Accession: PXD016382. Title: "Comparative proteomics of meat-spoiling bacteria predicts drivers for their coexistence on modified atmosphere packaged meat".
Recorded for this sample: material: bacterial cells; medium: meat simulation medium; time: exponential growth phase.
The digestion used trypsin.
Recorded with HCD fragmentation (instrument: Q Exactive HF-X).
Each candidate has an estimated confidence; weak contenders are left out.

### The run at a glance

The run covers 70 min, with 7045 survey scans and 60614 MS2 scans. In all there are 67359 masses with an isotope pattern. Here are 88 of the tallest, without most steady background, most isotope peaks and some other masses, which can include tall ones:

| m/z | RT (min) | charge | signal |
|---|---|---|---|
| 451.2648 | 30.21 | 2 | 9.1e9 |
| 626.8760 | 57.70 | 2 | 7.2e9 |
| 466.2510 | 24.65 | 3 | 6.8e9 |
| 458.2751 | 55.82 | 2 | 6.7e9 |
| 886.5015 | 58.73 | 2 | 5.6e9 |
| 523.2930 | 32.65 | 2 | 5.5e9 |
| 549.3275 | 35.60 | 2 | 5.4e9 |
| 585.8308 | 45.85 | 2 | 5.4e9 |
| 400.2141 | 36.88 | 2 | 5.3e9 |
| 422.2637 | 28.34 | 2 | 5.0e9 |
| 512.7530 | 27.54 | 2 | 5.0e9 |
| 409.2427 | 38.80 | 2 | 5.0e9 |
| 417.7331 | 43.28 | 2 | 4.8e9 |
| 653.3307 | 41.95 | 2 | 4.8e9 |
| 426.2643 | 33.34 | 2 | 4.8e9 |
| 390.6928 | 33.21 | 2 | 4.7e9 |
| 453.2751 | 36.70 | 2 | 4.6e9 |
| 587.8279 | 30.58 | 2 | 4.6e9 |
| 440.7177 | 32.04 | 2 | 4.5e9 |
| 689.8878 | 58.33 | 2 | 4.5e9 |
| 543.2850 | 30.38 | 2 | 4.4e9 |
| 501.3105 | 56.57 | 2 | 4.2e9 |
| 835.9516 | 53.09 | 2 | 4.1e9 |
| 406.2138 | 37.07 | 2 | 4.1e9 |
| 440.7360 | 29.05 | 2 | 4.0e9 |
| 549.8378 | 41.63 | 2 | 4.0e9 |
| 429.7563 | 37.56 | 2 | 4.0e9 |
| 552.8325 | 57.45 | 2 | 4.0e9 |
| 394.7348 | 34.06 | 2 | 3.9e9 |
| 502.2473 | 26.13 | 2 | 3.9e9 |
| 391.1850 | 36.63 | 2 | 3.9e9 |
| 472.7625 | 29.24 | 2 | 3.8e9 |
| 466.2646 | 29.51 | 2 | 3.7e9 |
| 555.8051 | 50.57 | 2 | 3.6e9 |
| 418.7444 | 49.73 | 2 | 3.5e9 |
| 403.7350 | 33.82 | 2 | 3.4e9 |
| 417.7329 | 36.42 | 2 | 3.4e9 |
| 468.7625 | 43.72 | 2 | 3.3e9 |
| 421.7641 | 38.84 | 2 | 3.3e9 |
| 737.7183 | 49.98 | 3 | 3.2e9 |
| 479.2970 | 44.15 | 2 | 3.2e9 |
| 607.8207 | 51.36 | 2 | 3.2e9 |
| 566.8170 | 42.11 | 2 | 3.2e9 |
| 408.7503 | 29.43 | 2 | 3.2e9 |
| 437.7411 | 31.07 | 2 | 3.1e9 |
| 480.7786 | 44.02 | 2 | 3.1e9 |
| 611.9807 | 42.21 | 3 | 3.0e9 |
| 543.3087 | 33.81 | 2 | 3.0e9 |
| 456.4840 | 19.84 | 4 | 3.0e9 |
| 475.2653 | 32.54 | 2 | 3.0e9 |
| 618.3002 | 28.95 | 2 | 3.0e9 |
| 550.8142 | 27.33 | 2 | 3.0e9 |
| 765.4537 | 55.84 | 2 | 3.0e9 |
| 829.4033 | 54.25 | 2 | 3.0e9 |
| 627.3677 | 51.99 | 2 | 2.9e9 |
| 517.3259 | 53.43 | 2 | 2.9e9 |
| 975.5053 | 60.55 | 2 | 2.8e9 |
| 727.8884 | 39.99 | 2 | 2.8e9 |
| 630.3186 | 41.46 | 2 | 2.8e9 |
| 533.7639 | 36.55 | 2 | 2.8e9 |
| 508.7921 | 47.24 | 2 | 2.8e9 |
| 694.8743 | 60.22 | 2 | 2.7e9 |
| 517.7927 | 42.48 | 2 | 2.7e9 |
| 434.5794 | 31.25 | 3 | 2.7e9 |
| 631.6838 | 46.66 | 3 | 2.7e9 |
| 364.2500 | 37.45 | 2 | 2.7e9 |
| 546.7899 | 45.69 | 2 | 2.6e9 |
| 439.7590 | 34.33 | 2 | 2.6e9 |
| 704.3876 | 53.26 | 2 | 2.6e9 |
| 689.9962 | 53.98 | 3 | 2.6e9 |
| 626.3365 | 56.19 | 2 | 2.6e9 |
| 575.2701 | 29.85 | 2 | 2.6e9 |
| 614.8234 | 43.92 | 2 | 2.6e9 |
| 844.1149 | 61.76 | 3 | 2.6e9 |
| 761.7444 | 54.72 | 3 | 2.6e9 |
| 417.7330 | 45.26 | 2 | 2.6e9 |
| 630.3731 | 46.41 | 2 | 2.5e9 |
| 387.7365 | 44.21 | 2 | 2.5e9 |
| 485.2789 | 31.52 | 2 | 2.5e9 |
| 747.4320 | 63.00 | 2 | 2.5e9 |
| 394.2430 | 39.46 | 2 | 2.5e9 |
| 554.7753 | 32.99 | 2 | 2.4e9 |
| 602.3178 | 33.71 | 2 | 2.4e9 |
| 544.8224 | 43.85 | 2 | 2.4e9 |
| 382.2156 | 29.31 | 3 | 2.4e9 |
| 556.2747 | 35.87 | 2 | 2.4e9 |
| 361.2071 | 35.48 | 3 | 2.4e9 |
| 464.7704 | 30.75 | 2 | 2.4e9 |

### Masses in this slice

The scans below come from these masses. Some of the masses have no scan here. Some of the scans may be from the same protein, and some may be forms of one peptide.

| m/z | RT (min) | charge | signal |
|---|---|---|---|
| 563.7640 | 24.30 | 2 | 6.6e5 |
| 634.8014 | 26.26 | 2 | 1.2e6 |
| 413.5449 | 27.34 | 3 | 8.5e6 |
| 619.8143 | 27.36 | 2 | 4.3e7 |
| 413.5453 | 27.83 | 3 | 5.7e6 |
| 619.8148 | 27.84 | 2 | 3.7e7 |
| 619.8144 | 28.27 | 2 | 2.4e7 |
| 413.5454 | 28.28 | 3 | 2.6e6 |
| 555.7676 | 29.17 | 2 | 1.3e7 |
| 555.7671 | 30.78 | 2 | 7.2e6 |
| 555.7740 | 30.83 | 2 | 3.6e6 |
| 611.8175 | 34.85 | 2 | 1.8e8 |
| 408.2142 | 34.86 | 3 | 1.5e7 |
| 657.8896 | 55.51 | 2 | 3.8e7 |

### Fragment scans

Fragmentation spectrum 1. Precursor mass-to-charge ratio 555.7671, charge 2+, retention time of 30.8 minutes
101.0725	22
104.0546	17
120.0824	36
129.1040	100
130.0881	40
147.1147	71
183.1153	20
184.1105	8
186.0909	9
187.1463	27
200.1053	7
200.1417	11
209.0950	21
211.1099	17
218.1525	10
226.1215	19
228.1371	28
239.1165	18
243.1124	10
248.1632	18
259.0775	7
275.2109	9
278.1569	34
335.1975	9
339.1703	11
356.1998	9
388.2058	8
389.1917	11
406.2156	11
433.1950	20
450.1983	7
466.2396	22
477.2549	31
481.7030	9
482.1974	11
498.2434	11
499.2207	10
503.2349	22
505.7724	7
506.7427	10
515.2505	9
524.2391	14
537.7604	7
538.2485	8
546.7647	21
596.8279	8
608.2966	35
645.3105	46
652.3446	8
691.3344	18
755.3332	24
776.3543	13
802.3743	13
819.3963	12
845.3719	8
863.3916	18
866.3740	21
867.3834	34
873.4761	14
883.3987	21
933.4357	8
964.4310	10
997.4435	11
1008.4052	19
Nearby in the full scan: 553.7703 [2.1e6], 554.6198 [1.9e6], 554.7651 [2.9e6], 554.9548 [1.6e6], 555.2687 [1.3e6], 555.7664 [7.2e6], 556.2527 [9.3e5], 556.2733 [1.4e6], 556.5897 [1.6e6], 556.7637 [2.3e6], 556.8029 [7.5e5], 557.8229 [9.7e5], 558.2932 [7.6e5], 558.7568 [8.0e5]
Peak identities:
y_1: 147.1147
y_2: 278.1569
y_3: 406.2156
y_4: 477.2549
y_5: 608.2966
y_6: 755.3332
y_7: 883.3987
y_8: 997.4435
y_8^2+: 499.2207
b_2: 228.1371
b_3: 356.1998
b_4: 503.2349
y_1-H2O: 129.1040
y_1-NH3: 130.0881
y_3-H2O: 388.2058
y_3-NH3: 389.1917
y_6-CH4SO: 691.3344
y_7-CH4SO: 819.3963
y_7-NH3: 866.3740
y_8-CH4SO: 933.4357
b_2-NH3: 211.1099
b_3-NH3: 339.1703
a_2: 200.1417
parent-H2O^2+: 546.7647
Imm-Q: 101.0725
Imm-M: 104.0546
Ranked matches:
- LNQM[Oxidation]MAQMK (98%)
Source protein: UPF0154 protein C122C_1239 (C122C_1239, A0A9Q3SZI4)

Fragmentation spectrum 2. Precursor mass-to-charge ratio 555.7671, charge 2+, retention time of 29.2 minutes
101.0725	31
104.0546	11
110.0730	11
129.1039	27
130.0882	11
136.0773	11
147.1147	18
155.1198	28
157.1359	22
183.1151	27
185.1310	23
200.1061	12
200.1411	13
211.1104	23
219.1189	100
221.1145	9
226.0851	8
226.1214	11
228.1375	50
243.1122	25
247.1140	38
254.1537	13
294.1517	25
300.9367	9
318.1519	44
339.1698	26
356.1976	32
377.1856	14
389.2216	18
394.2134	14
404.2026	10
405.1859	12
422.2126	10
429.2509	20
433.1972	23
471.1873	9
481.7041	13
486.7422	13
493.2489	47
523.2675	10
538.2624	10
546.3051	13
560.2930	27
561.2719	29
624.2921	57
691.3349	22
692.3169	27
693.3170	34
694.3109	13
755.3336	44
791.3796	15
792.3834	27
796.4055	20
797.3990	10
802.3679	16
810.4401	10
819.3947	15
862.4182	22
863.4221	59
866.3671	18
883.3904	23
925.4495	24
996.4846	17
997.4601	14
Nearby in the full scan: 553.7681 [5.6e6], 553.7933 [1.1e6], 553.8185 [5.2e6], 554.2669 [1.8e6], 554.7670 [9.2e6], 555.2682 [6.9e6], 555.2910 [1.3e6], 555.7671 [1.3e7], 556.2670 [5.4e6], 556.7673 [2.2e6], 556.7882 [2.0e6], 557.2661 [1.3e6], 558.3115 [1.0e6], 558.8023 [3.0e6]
The same precursor as scan 1, but 2 min earlier. A modification may sit on another residue here, which would move the fragments between the two sites. Shared peaks include that scan's b_2, b_3, y_1, y_6 and y_7.
Peak identities:
y_1: 147.1147
y_2: 294.1517
y_3: 422.2126
y_4: 493.2489
y_5: 624.2921
y_6: 755.3336
y_7: 883.3904
b_2: 228.1375
b_3: 356.1976
y_1-H2O: 129.1039
y_1-NH3: 130.0882
y_3-H2O: 404.2026
y_3-NH3: 405.1859
y_4-CH4SO: 429.2509
y_5-CH4SO: 560.2930
y_6-CH4SO: 691.3349
y_7-CH4SO: 819.3947
y_7-NH3: 866.3671
b_2-NH3: 211.1104
b_3-NH3: 339.1698
a_2: 200.1411
Imm-Q: 101.0725
Imm-M: 104.0546
Ranked matches:
- LNQMMAQM[Oxidation]K (99%)
Source protein: UPF0154 protein C122C_1239 (C122C_1239, A0A9Q3SZI4)
Likely also present: M[Oxidation]VAVMGDNQK (2+, m/z 554.77): b_2 247.1140, b_3 318.1519, y_3 389.2216, y_5 561.2719, y_7 791.3796, y_8 862.4182

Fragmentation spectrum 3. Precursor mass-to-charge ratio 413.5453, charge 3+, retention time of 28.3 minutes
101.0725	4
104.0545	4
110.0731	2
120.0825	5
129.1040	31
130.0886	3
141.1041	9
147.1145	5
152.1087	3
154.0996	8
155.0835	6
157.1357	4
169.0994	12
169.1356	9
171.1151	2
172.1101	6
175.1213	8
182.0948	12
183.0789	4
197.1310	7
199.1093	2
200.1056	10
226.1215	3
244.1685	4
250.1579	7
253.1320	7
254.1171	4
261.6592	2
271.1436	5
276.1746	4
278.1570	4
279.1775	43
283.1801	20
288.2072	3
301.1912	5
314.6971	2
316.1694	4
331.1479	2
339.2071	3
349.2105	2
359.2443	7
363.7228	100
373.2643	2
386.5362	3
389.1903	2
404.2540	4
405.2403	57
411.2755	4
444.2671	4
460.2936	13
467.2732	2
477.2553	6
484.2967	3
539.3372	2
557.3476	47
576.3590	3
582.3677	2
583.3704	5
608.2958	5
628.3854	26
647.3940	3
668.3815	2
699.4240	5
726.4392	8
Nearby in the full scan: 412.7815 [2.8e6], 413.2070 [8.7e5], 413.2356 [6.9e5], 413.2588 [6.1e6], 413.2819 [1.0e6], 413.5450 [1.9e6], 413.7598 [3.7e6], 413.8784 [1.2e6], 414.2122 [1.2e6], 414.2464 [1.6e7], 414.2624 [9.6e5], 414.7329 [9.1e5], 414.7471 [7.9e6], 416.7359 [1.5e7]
Against scan 1, this peptide measures about 128.09 Da heavier. The peaks in common include that scan's y_1, y_2, y_4 and y_5. Moved by the same mass: scan 1's b_3 to 484.2967 (b_4 here).
Peak identities:
y_1: 147.1145
y_2: 278.1570
y_4: 477.2553
y_5: 608.2958
b_4: 484.2967
b_5^2+: 316.1694
y_1-H2O: 129.1040
y_1-NH3: 130.0886
y_3-NH3: 389.1903
b_3-NH3: 339.2071
Imm-Q: 101.0725
Imm-M: 104.0545
Ranked matches:
- KLNQM[Oxidation]MAQMK (90%)
Source protein: UPF0154 protein C122C_1239 (C122C_1239, A0A9Q3SZI4)

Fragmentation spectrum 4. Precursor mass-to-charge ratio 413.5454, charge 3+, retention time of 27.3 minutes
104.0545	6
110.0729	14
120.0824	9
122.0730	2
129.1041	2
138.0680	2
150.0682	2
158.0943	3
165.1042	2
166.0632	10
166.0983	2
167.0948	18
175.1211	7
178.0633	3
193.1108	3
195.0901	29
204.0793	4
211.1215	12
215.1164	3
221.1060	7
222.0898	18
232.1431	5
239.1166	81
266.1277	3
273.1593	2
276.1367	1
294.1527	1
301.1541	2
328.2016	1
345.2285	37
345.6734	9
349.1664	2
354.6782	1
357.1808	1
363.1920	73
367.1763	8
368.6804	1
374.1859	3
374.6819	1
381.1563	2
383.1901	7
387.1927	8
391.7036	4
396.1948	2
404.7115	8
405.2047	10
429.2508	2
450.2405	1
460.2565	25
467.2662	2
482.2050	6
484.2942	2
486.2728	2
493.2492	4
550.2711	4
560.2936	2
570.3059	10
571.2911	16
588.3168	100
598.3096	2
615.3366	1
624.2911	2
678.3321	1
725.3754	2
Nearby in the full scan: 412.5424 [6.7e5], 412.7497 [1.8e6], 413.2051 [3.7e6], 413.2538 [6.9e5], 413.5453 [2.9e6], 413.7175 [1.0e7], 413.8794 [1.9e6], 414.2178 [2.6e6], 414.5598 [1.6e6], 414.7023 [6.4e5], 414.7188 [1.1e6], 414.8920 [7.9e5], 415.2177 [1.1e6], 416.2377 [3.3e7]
Relative to scan 2, the neutral mass is about 128.09 Da heavier. Recurring here: scan 2's y_2, y_4 and y_5. Shifted by that mass: scan 2's b_3 to 484.2942 (b_4 here).
Peak identities:
y_2: 294.1527
y_4: 493.2492
y_5: 624.2911
b_4: 484.2942
b_5: 615.3366
y_1-H2O: 129.1041
y_4-CH4SO: 429.2508
y_5-CH4SO: 560.2936
b_4-NH3: 467.2662
b_5-NH3: 598.3096
Imm-M: 104.0545
Ranked matches:
- KLNQMMAQM[Oxidation]K (90%)
Source protein: UPF0154 protein C122C_1239 (C122C_1239, A0A9Q3SZI4)

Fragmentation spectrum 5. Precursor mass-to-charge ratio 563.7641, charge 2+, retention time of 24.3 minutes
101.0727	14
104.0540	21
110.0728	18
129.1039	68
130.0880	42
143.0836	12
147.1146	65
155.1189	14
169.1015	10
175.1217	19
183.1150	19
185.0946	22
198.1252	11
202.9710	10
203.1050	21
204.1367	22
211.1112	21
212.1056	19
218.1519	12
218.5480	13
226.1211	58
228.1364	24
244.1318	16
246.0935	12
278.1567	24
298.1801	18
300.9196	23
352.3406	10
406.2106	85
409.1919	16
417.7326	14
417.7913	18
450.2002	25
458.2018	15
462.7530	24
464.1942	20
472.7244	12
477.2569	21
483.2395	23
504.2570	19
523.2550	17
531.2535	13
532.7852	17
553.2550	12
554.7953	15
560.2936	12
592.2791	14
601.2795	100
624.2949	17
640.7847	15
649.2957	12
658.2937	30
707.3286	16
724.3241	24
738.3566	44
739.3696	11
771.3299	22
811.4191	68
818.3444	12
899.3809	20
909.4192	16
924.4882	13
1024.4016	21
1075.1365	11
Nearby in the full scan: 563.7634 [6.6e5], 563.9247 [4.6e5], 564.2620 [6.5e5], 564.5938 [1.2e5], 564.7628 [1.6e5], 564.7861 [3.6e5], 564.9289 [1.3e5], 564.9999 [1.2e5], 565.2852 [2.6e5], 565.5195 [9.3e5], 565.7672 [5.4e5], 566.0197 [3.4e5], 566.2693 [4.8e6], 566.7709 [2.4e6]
Compared with scan 1, this peptide measures about 15.99 Da heavier. Recurring here: that scan's b_2, y_1, y_2, y_3 and y_4. Shifted by that mass: scan 1's y_5 to 624.2949, y_6 to 771.3299, y_7 to 899.3809.
Peak identities:
y_1: 147.1146
y_2: 278.1567
y_3: 406.2106
y_4: 477.2569
y_5: 624.2949
y_6: 771.3299
y_7: 899.3809
y_7^2+: 450.2002
b_2: 228.1364
y_1-H2O: 129.1039
y_1-NH3: 130.0880
y_5-CH4SO: 560.2936
y_6-CH4SO: 707.3286
b_2-NH3: 211.1112
Imm-Q: 101.0727
Imm-M: 104.0540
Ranked matches:
- LNQM[Oxidation]M[Oxidation]AQMK (99%)
Source protein: UPF0154 protein C122C_1239 (C122C_1239, A0A9Q3SZI4)

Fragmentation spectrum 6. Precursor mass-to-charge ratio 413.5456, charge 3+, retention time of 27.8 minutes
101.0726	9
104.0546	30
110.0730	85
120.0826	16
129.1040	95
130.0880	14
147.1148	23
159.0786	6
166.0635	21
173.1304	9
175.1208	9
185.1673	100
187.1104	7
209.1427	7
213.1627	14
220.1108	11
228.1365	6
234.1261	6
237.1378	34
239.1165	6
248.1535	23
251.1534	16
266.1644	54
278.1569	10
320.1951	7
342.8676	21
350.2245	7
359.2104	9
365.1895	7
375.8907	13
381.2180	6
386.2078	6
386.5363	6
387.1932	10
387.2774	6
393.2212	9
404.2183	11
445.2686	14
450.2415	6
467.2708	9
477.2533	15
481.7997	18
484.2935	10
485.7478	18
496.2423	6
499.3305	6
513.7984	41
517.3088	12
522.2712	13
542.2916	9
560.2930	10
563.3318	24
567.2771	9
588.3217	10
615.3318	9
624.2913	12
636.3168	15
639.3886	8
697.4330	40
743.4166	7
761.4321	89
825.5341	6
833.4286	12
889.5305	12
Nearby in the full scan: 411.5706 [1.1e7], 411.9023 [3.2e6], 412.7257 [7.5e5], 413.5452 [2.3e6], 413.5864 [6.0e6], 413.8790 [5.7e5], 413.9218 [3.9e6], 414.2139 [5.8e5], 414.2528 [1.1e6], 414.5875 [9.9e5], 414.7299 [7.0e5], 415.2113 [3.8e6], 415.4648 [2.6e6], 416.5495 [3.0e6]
The same precursor as scan 4 and at about the same time. A modification may sit on another residue here, which would move the fragments between the two sites. Recurring here: scan 4's b_4, b_5 and y_5.
Peak identities:
y_1: 147.1148
y_2: 278.1569
y_4: 477.2533
y_5: 624.2913
b_4: 484.2935
b_5: 615.3318
y_1-H2O: 129.1040
y_1-NH3: 130.0880
y_5-CH4SO: 560.2930
b_4-NH3: 467.2708
Imm-Q: 101.0726
Imm-M: 104.0546
Ranked matches:
- KLNQMM[Oxidation]AQMK (90%)
Source protein: UPF0154 protein C122C_1239 (C122C_1239, A0A9Q3SZI4)
Likely also present: LVHKPTGIM[Oxidation]VK (3+, m/z 413.59): b_2 213.1627, b_3 350.2245, y_3 393.2212, y_5 563.3318, y_7 761.4321, y_8 889.5305

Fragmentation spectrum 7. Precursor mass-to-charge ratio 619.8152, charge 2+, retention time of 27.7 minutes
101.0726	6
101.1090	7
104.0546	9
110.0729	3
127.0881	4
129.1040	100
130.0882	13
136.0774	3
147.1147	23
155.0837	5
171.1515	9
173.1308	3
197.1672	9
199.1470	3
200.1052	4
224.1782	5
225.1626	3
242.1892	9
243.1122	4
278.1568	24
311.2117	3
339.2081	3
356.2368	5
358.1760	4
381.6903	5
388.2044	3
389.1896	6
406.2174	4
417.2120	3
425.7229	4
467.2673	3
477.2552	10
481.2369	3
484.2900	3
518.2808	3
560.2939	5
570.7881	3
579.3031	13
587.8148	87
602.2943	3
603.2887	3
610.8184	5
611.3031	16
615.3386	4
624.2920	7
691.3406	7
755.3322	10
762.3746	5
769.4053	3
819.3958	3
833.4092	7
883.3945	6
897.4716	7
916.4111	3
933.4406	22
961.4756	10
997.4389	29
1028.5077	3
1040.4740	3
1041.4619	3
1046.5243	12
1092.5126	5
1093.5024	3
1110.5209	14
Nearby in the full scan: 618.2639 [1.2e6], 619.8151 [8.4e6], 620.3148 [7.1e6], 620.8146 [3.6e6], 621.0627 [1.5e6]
Same neutral mass as scan 6, at another charge and at about the same time. The peaks in common include scan 6's b_4, b_5, y_1, y_2, y_4 and y_5.
Peak identities:
y_1: 147.1147
y_2: 278.1568
y_3: 406.2174
y_4: 477.2552
y_5: 624.2920
y_6: 755.3322
y_7: 883.3945
y_8: 997.4389
y_9: 1110.5209
b_2: 242.1892
b_3: 356.2368
b_4: 484.2900
b_5: 615.3386
b_6: 762.3746
b_6^2+: 381.6903
b_7: 833.4092
b_7^2+: 417.2120
b_8: 961.4756
b_8^2+: 481.2369
b_9: 1092.5126
y_1-H2O: 129.1040
y_1-NH3: 130.0882
y_3-H2O: 388.2044
y_3-NH3: 389.1896
y_5-CH4SO: 560.2939
y_7-CH4SO: 819.3958
y_8-CH4SO: 933.4406
y_9-CH4SO: 1046.5243
y_9-NH3: 1093.5024
b_2-H2O: 224.1782
b_2-NH3: 225.1626
b_3-NH3: 339.2081
b_4-NH3: 467.2673
b_8-CH4SO: 897.4716
b_9-CH4SO: 1028.5077
a_1: 101.1090
parent-CH4SO^2+: 587.8148
parent-NH3^2+: 611.3031
int(AQ): 200.1052
int(NQ): 243.1122
Imm-Q: 101.0726
Imm-M: 104.0546
Ranked matches:
- KLNQMM[Oxidation]AQMK (99%)
Source protein: UPF0154 protein C122C_1239 (C122C_1239, A0A9Q3SZI4)

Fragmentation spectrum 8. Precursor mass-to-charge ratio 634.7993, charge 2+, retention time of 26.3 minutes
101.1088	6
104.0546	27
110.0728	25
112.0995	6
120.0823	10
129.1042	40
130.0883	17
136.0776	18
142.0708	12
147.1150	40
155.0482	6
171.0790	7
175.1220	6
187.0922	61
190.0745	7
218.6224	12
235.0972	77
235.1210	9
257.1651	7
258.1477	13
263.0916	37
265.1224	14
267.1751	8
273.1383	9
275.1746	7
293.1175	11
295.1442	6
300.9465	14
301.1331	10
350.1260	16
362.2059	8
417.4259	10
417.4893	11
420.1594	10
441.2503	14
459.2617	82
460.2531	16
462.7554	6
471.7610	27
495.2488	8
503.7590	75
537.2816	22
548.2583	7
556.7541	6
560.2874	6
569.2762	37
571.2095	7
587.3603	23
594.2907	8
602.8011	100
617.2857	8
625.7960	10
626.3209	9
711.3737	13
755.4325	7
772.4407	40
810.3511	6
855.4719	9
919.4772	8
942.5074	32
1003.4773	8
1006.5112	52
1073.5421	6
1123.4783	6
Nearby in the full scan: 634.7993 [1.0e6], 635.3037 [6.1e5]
Peak identities:
y_1: 147.1150
y_2: 275.1746
y_3: 362.2059
y_4: 459.2617
y_5: 587.3603
y_7: 772.4407
y_8: 919.4772
y_9: 1006.5112
y_9^2+: 503.7590
y_10^2+: 569.2762
b_2: 263.0916
b_3: 350.1260
y_1-H2O: 129.1042
y_1-NH3: 130.0883
y_2-H2O: 257.1651
y_2-NH3: 258.1477
y_4-H2O: 441.2503
y_9-CH4SO: 942.5074
y_9-CH4SO^2+: 471.7610
y_9-NH3^2+: 495.2488
y_10-CH4SO^2+: 537.2816
a_2: 235.0972
parent-CH4SO^2+: 602.8011
parent-H2O^2+: 625.7960
int(SM[Oxidation]GQ): 420.1594
Imm-K: 101.1088
Imm-M: 104.0546
Ranked matches:
- MMSM[Oxidation]GQKPSQK (99%)
Source protein: UPF0154 protein C122C_1239 (C122C_1239, A0A9Q3SZI4)

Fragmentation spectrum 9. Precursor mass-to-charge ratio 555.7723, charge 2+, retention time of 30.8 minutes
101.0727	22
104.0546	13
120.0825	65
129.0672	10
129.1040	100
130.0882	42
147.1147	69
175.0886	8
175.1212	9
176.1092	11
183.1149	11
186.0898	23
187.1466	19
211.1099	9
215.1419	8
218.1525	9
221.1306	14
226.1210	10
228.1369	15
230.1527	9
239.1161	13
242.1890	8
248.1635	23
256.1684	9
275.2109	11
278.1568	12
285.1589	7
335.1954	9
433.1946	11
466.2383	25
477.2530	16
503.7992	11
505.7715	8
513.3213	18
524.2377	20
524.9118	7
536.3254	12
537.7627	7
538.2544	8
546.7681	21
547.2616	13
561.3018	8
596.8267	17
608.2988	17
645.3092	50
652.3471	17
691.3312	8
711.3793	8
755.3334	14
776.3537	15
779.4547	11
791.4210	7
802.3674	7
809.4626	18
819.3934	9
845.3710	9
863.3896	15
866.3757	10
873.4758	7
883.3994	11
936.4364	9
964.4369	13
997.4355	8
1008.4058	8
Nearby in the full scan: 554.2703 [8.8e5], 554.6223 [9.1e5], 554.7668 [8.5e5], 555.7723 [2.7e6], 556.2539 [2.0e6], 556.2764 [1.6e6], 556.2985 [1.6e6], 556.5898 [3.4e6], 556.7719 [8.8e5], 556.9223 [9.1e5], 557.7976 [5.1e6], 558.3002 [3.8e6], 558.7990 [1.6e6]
The same precursor as scan 1 and at about the same time. The peaks in common include that scan's b_2, y_1, y_2, y_4, y_5, y_6, y_7 and y_8.
Peak identities:
y_1: 147.1147
y_2: 278.1568
y_4: 477.2530
y_5: 608.2988
y_6: 755.3334
y_7: 883.3994
y_8: 997.4355
b_2: 228.1369
y_1-H2O: 129.1040
y_1-NH3: 130.0882
y_6-CH4SO: 691.3312
y_7-CH4SO: 819.3934
y_7-NH3: 866.3757
b_2-NH3: 211.1099
Imm-Q: 101.0727
Imm-M: 104.0546
Ranked matches:
- LNQM[Oxidation]MAQMK (85%)
- MREIDMSTK (5%)
Source protein: UPF0154 protein C122C_1239 (C122C_1239, A0A9Q3SZI4)

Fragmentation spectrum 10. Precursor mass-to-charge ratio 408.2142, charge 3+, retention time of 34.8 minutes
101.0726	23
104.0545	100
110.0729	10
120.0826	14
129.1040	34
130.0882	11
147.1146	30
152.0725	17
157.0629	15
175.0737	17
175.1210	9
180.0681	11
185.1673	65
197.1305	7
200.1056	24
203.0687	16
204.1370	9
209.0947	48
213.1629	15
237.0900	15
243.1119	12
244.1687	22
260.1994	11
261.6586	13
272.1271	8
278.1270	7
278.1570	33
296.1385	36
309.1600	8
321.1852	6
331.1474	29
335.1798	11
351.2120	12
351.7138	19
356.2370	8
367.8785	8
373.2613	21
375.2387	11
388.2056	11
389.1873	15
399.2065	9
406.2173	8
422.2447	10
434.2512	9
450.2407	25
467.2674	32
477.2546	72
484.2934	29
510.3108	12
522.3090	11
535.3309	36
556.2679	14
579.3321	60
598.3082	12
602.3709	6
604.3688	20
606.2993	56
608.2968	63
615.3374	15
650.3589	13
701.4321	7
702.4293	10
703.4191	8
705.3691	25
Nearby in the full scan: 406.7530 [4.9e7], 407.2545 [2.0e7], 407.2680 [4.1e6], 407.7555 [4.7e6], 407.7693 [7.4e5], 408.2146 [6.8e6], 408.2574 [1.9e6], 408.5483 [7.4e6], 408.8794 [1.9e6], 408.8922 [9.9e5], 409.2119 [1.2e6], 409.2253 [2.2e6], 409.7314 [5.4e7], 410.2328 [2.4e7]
Against scan 3, the neutral mass is about 15.99 Da lighter. Shared peaks include scan 3's b_4, y_1, y_2, y_4 and y_5.
Peak identities:
y_1: 147.1146
y_2: 278.1570
y_3: 406.2173
y_4: 477.2546
y_5: 608.2968
b_3: 356.2370
b_4: 484.2934
b_5: 615.3374
y_1-H2O: 129.1040
y_1-NH3: 130.0882
y_3-H2O: 388.2056
y_3-NH3: 389.1873
y_5-NH3^2+: 296.1385
b_4-NH3: 467.2674
b_5-NH3: 598.3082
int(MAQ): 331.1474
Imm-Q: 101.0726
Imm-M: 104.0545
Ranked matches:
- KLNQMMAQMK (99%)
Source protein: UPF0154 protein C122C_1239 (C122C_1239, A0A9Q3SZI4)

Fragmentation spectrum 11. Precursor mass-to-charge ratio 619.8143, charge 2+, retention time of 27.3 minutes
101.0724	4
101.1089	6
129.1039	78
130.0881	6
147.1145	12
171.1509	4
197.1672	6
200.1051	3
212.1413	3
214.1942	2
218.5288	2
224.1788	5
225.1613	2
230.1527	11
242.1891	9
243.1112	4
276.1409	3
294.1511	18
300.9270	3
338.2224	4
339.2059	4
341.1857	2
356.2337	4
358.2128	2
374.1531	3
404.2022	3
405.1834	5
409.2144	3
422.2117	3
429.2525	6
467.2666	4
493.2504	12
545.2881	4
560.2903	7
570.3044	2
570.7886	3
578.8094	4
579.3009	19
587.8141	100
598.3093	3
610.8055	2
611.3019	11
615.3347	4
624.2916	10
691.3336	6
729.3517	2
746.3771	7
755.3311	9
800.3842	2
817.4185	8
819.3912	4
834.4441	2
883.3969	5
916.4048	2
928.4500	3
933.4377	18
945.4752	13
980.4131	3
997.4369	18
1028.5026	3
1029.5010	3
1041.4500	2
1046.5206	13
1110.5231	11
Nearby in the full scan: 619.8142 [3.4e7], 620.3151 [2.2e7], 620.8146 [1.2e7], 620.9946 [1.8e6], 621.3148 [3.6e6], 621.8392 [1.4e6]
Same neutral mass as scan 4, in a different charge state and at about the same time. Recurring here: that scan's b_5, y_2, y_4 and y_5.
Peak identities:
y_1: 147.1145
y_2: 294.1511
y_3: 422.2117
y_4: 493.2504
y_5: 624.2916
y_6: 755.3311
y_7: 883.3969
y_8: 997.4369
y_9: 1110.5231
b_2: 242.1891
b_3: 356.2337
b_5: 615.3347
b_6: 746.3771
b_7: 817.4185
b_7^2+: 409.2144
b_8: 945.4752
y_1-H2O: 129.1039
y_1-NH3: 130.0881
y_2-CH4SO: 230.1527
y_2-H2O: 276.1409
y_3-CH4SO: 358.2128
y_3-H2O: 404.2022
y_3-NH3: 405.1834
y_4-CH4SO: 429.2525
y_5-CH4SO: 560.2903
y_6-CH4SO: 691.3336
y_7-CH4SO: 819.3912
y_8-CH4SO: 933.4377
y_8-NH3: 980.4131
y_9-CH4SO: 1046.5206
b_2-H2O: 224.1788
b_2-NH3: 225.1613
b_3-H2O: 338.2224
b_3-NH3: 339.2059
b_4-NH3: 467.2666
b_5-NH3: 598.3093
b_6-NH3: 729.3517
b_7-NH3: 800.3842
b_8-NH3: 928.4500
a_1: 101.1089
a_2: 214.1942
parent-CH4SO^2+: 587.8141
parent-H2O^2+: 610.8055
parent-NH3^2+: 611.3019
int(NQM): 374.1531
Imm-Q: 101.0724
Ranked matches:
- KLNQMMAQM[Oxidation]K (99%)
Source protein: UPF0154 protein C122C_1239 (C122C_1239, A0A9Q3SZI4)

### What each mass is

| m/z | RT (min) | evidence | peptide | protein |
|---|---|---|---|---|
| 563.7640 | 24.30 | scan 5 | LNQM[Oxidation]M[Oxidation]AQMK | UPF0154 protein C122C_1239 (A0A9Q3SZI4) |
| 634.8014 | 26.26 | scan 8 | MMSM[Oxidation]GQKPSQK | UPF0154 protein C122C_1239 (A0A9Q3SZI4) |
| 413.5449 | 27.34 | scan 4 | KLNQMMAQM[Oxidation]K | UPF0154 protein C122C_1239 (A0A9Q3SZI4) |
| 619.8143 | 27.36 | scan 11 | KLNQMMAQM[Oxidation]K | UPF0154 protein C122C_1239 (A0A9Q3SZI4) |
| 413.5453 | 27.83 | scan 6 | KLNQMM[Oxidation]AQMK | UPF0154 protein C122C_1239 (A0A9Q3SZI4) |
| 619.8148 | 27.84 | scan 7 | KLNQMM[Oxidation]AQMK | UPF0154 protein C122C_1239 (A0A9Q3SZI4) |
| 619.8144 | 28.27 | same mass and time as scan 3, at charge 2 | KLNQM[Oxidation]MAQMK | UPF0154 protein C122C_1239 (A0A9Q3SZI4) |
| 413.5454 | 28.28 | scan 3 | KLNQM[Oxidation]MAQMK | UPF0154 protein C122C_1239 (A0A9Q3SZI4) |
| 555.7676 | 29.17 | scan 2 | LNQMMAQM[Oxidation]K | UPF0154 protein C122C_1239 (A0A9Q3SZI4) |
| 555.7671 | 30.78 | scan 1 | LNQM[Oxidation]MAQMK | UPF0154 protein C122C_1239 (A0A9Q3SZI4) |
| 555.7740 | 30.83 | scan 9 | LNQM[Oxidation]MAQMK | UPF0154 protein C122C_1239 (A0A9Q3SZI4) |
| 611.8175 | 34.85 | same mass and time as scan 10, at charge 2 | KLNQMMAQMK | UPF0154 protein C122C_1239 (A0A9Q3SZI4) |
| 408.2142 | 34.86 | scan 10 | KLNQMMAQMK | UPF0154 protein C122C_1239 (A0A9Q3SZI4) |
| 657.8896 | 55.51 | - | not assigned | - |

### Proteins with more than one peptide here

- Scans 1, 2, 3, 4, 5, 6, 7, 8, 9, 10 and 11: 3 peptides of UPF0154 protein C122C_1239 (C122C_1239, A0A9Q3SZI4). These scans cover residues 50-70 of its 79 residues.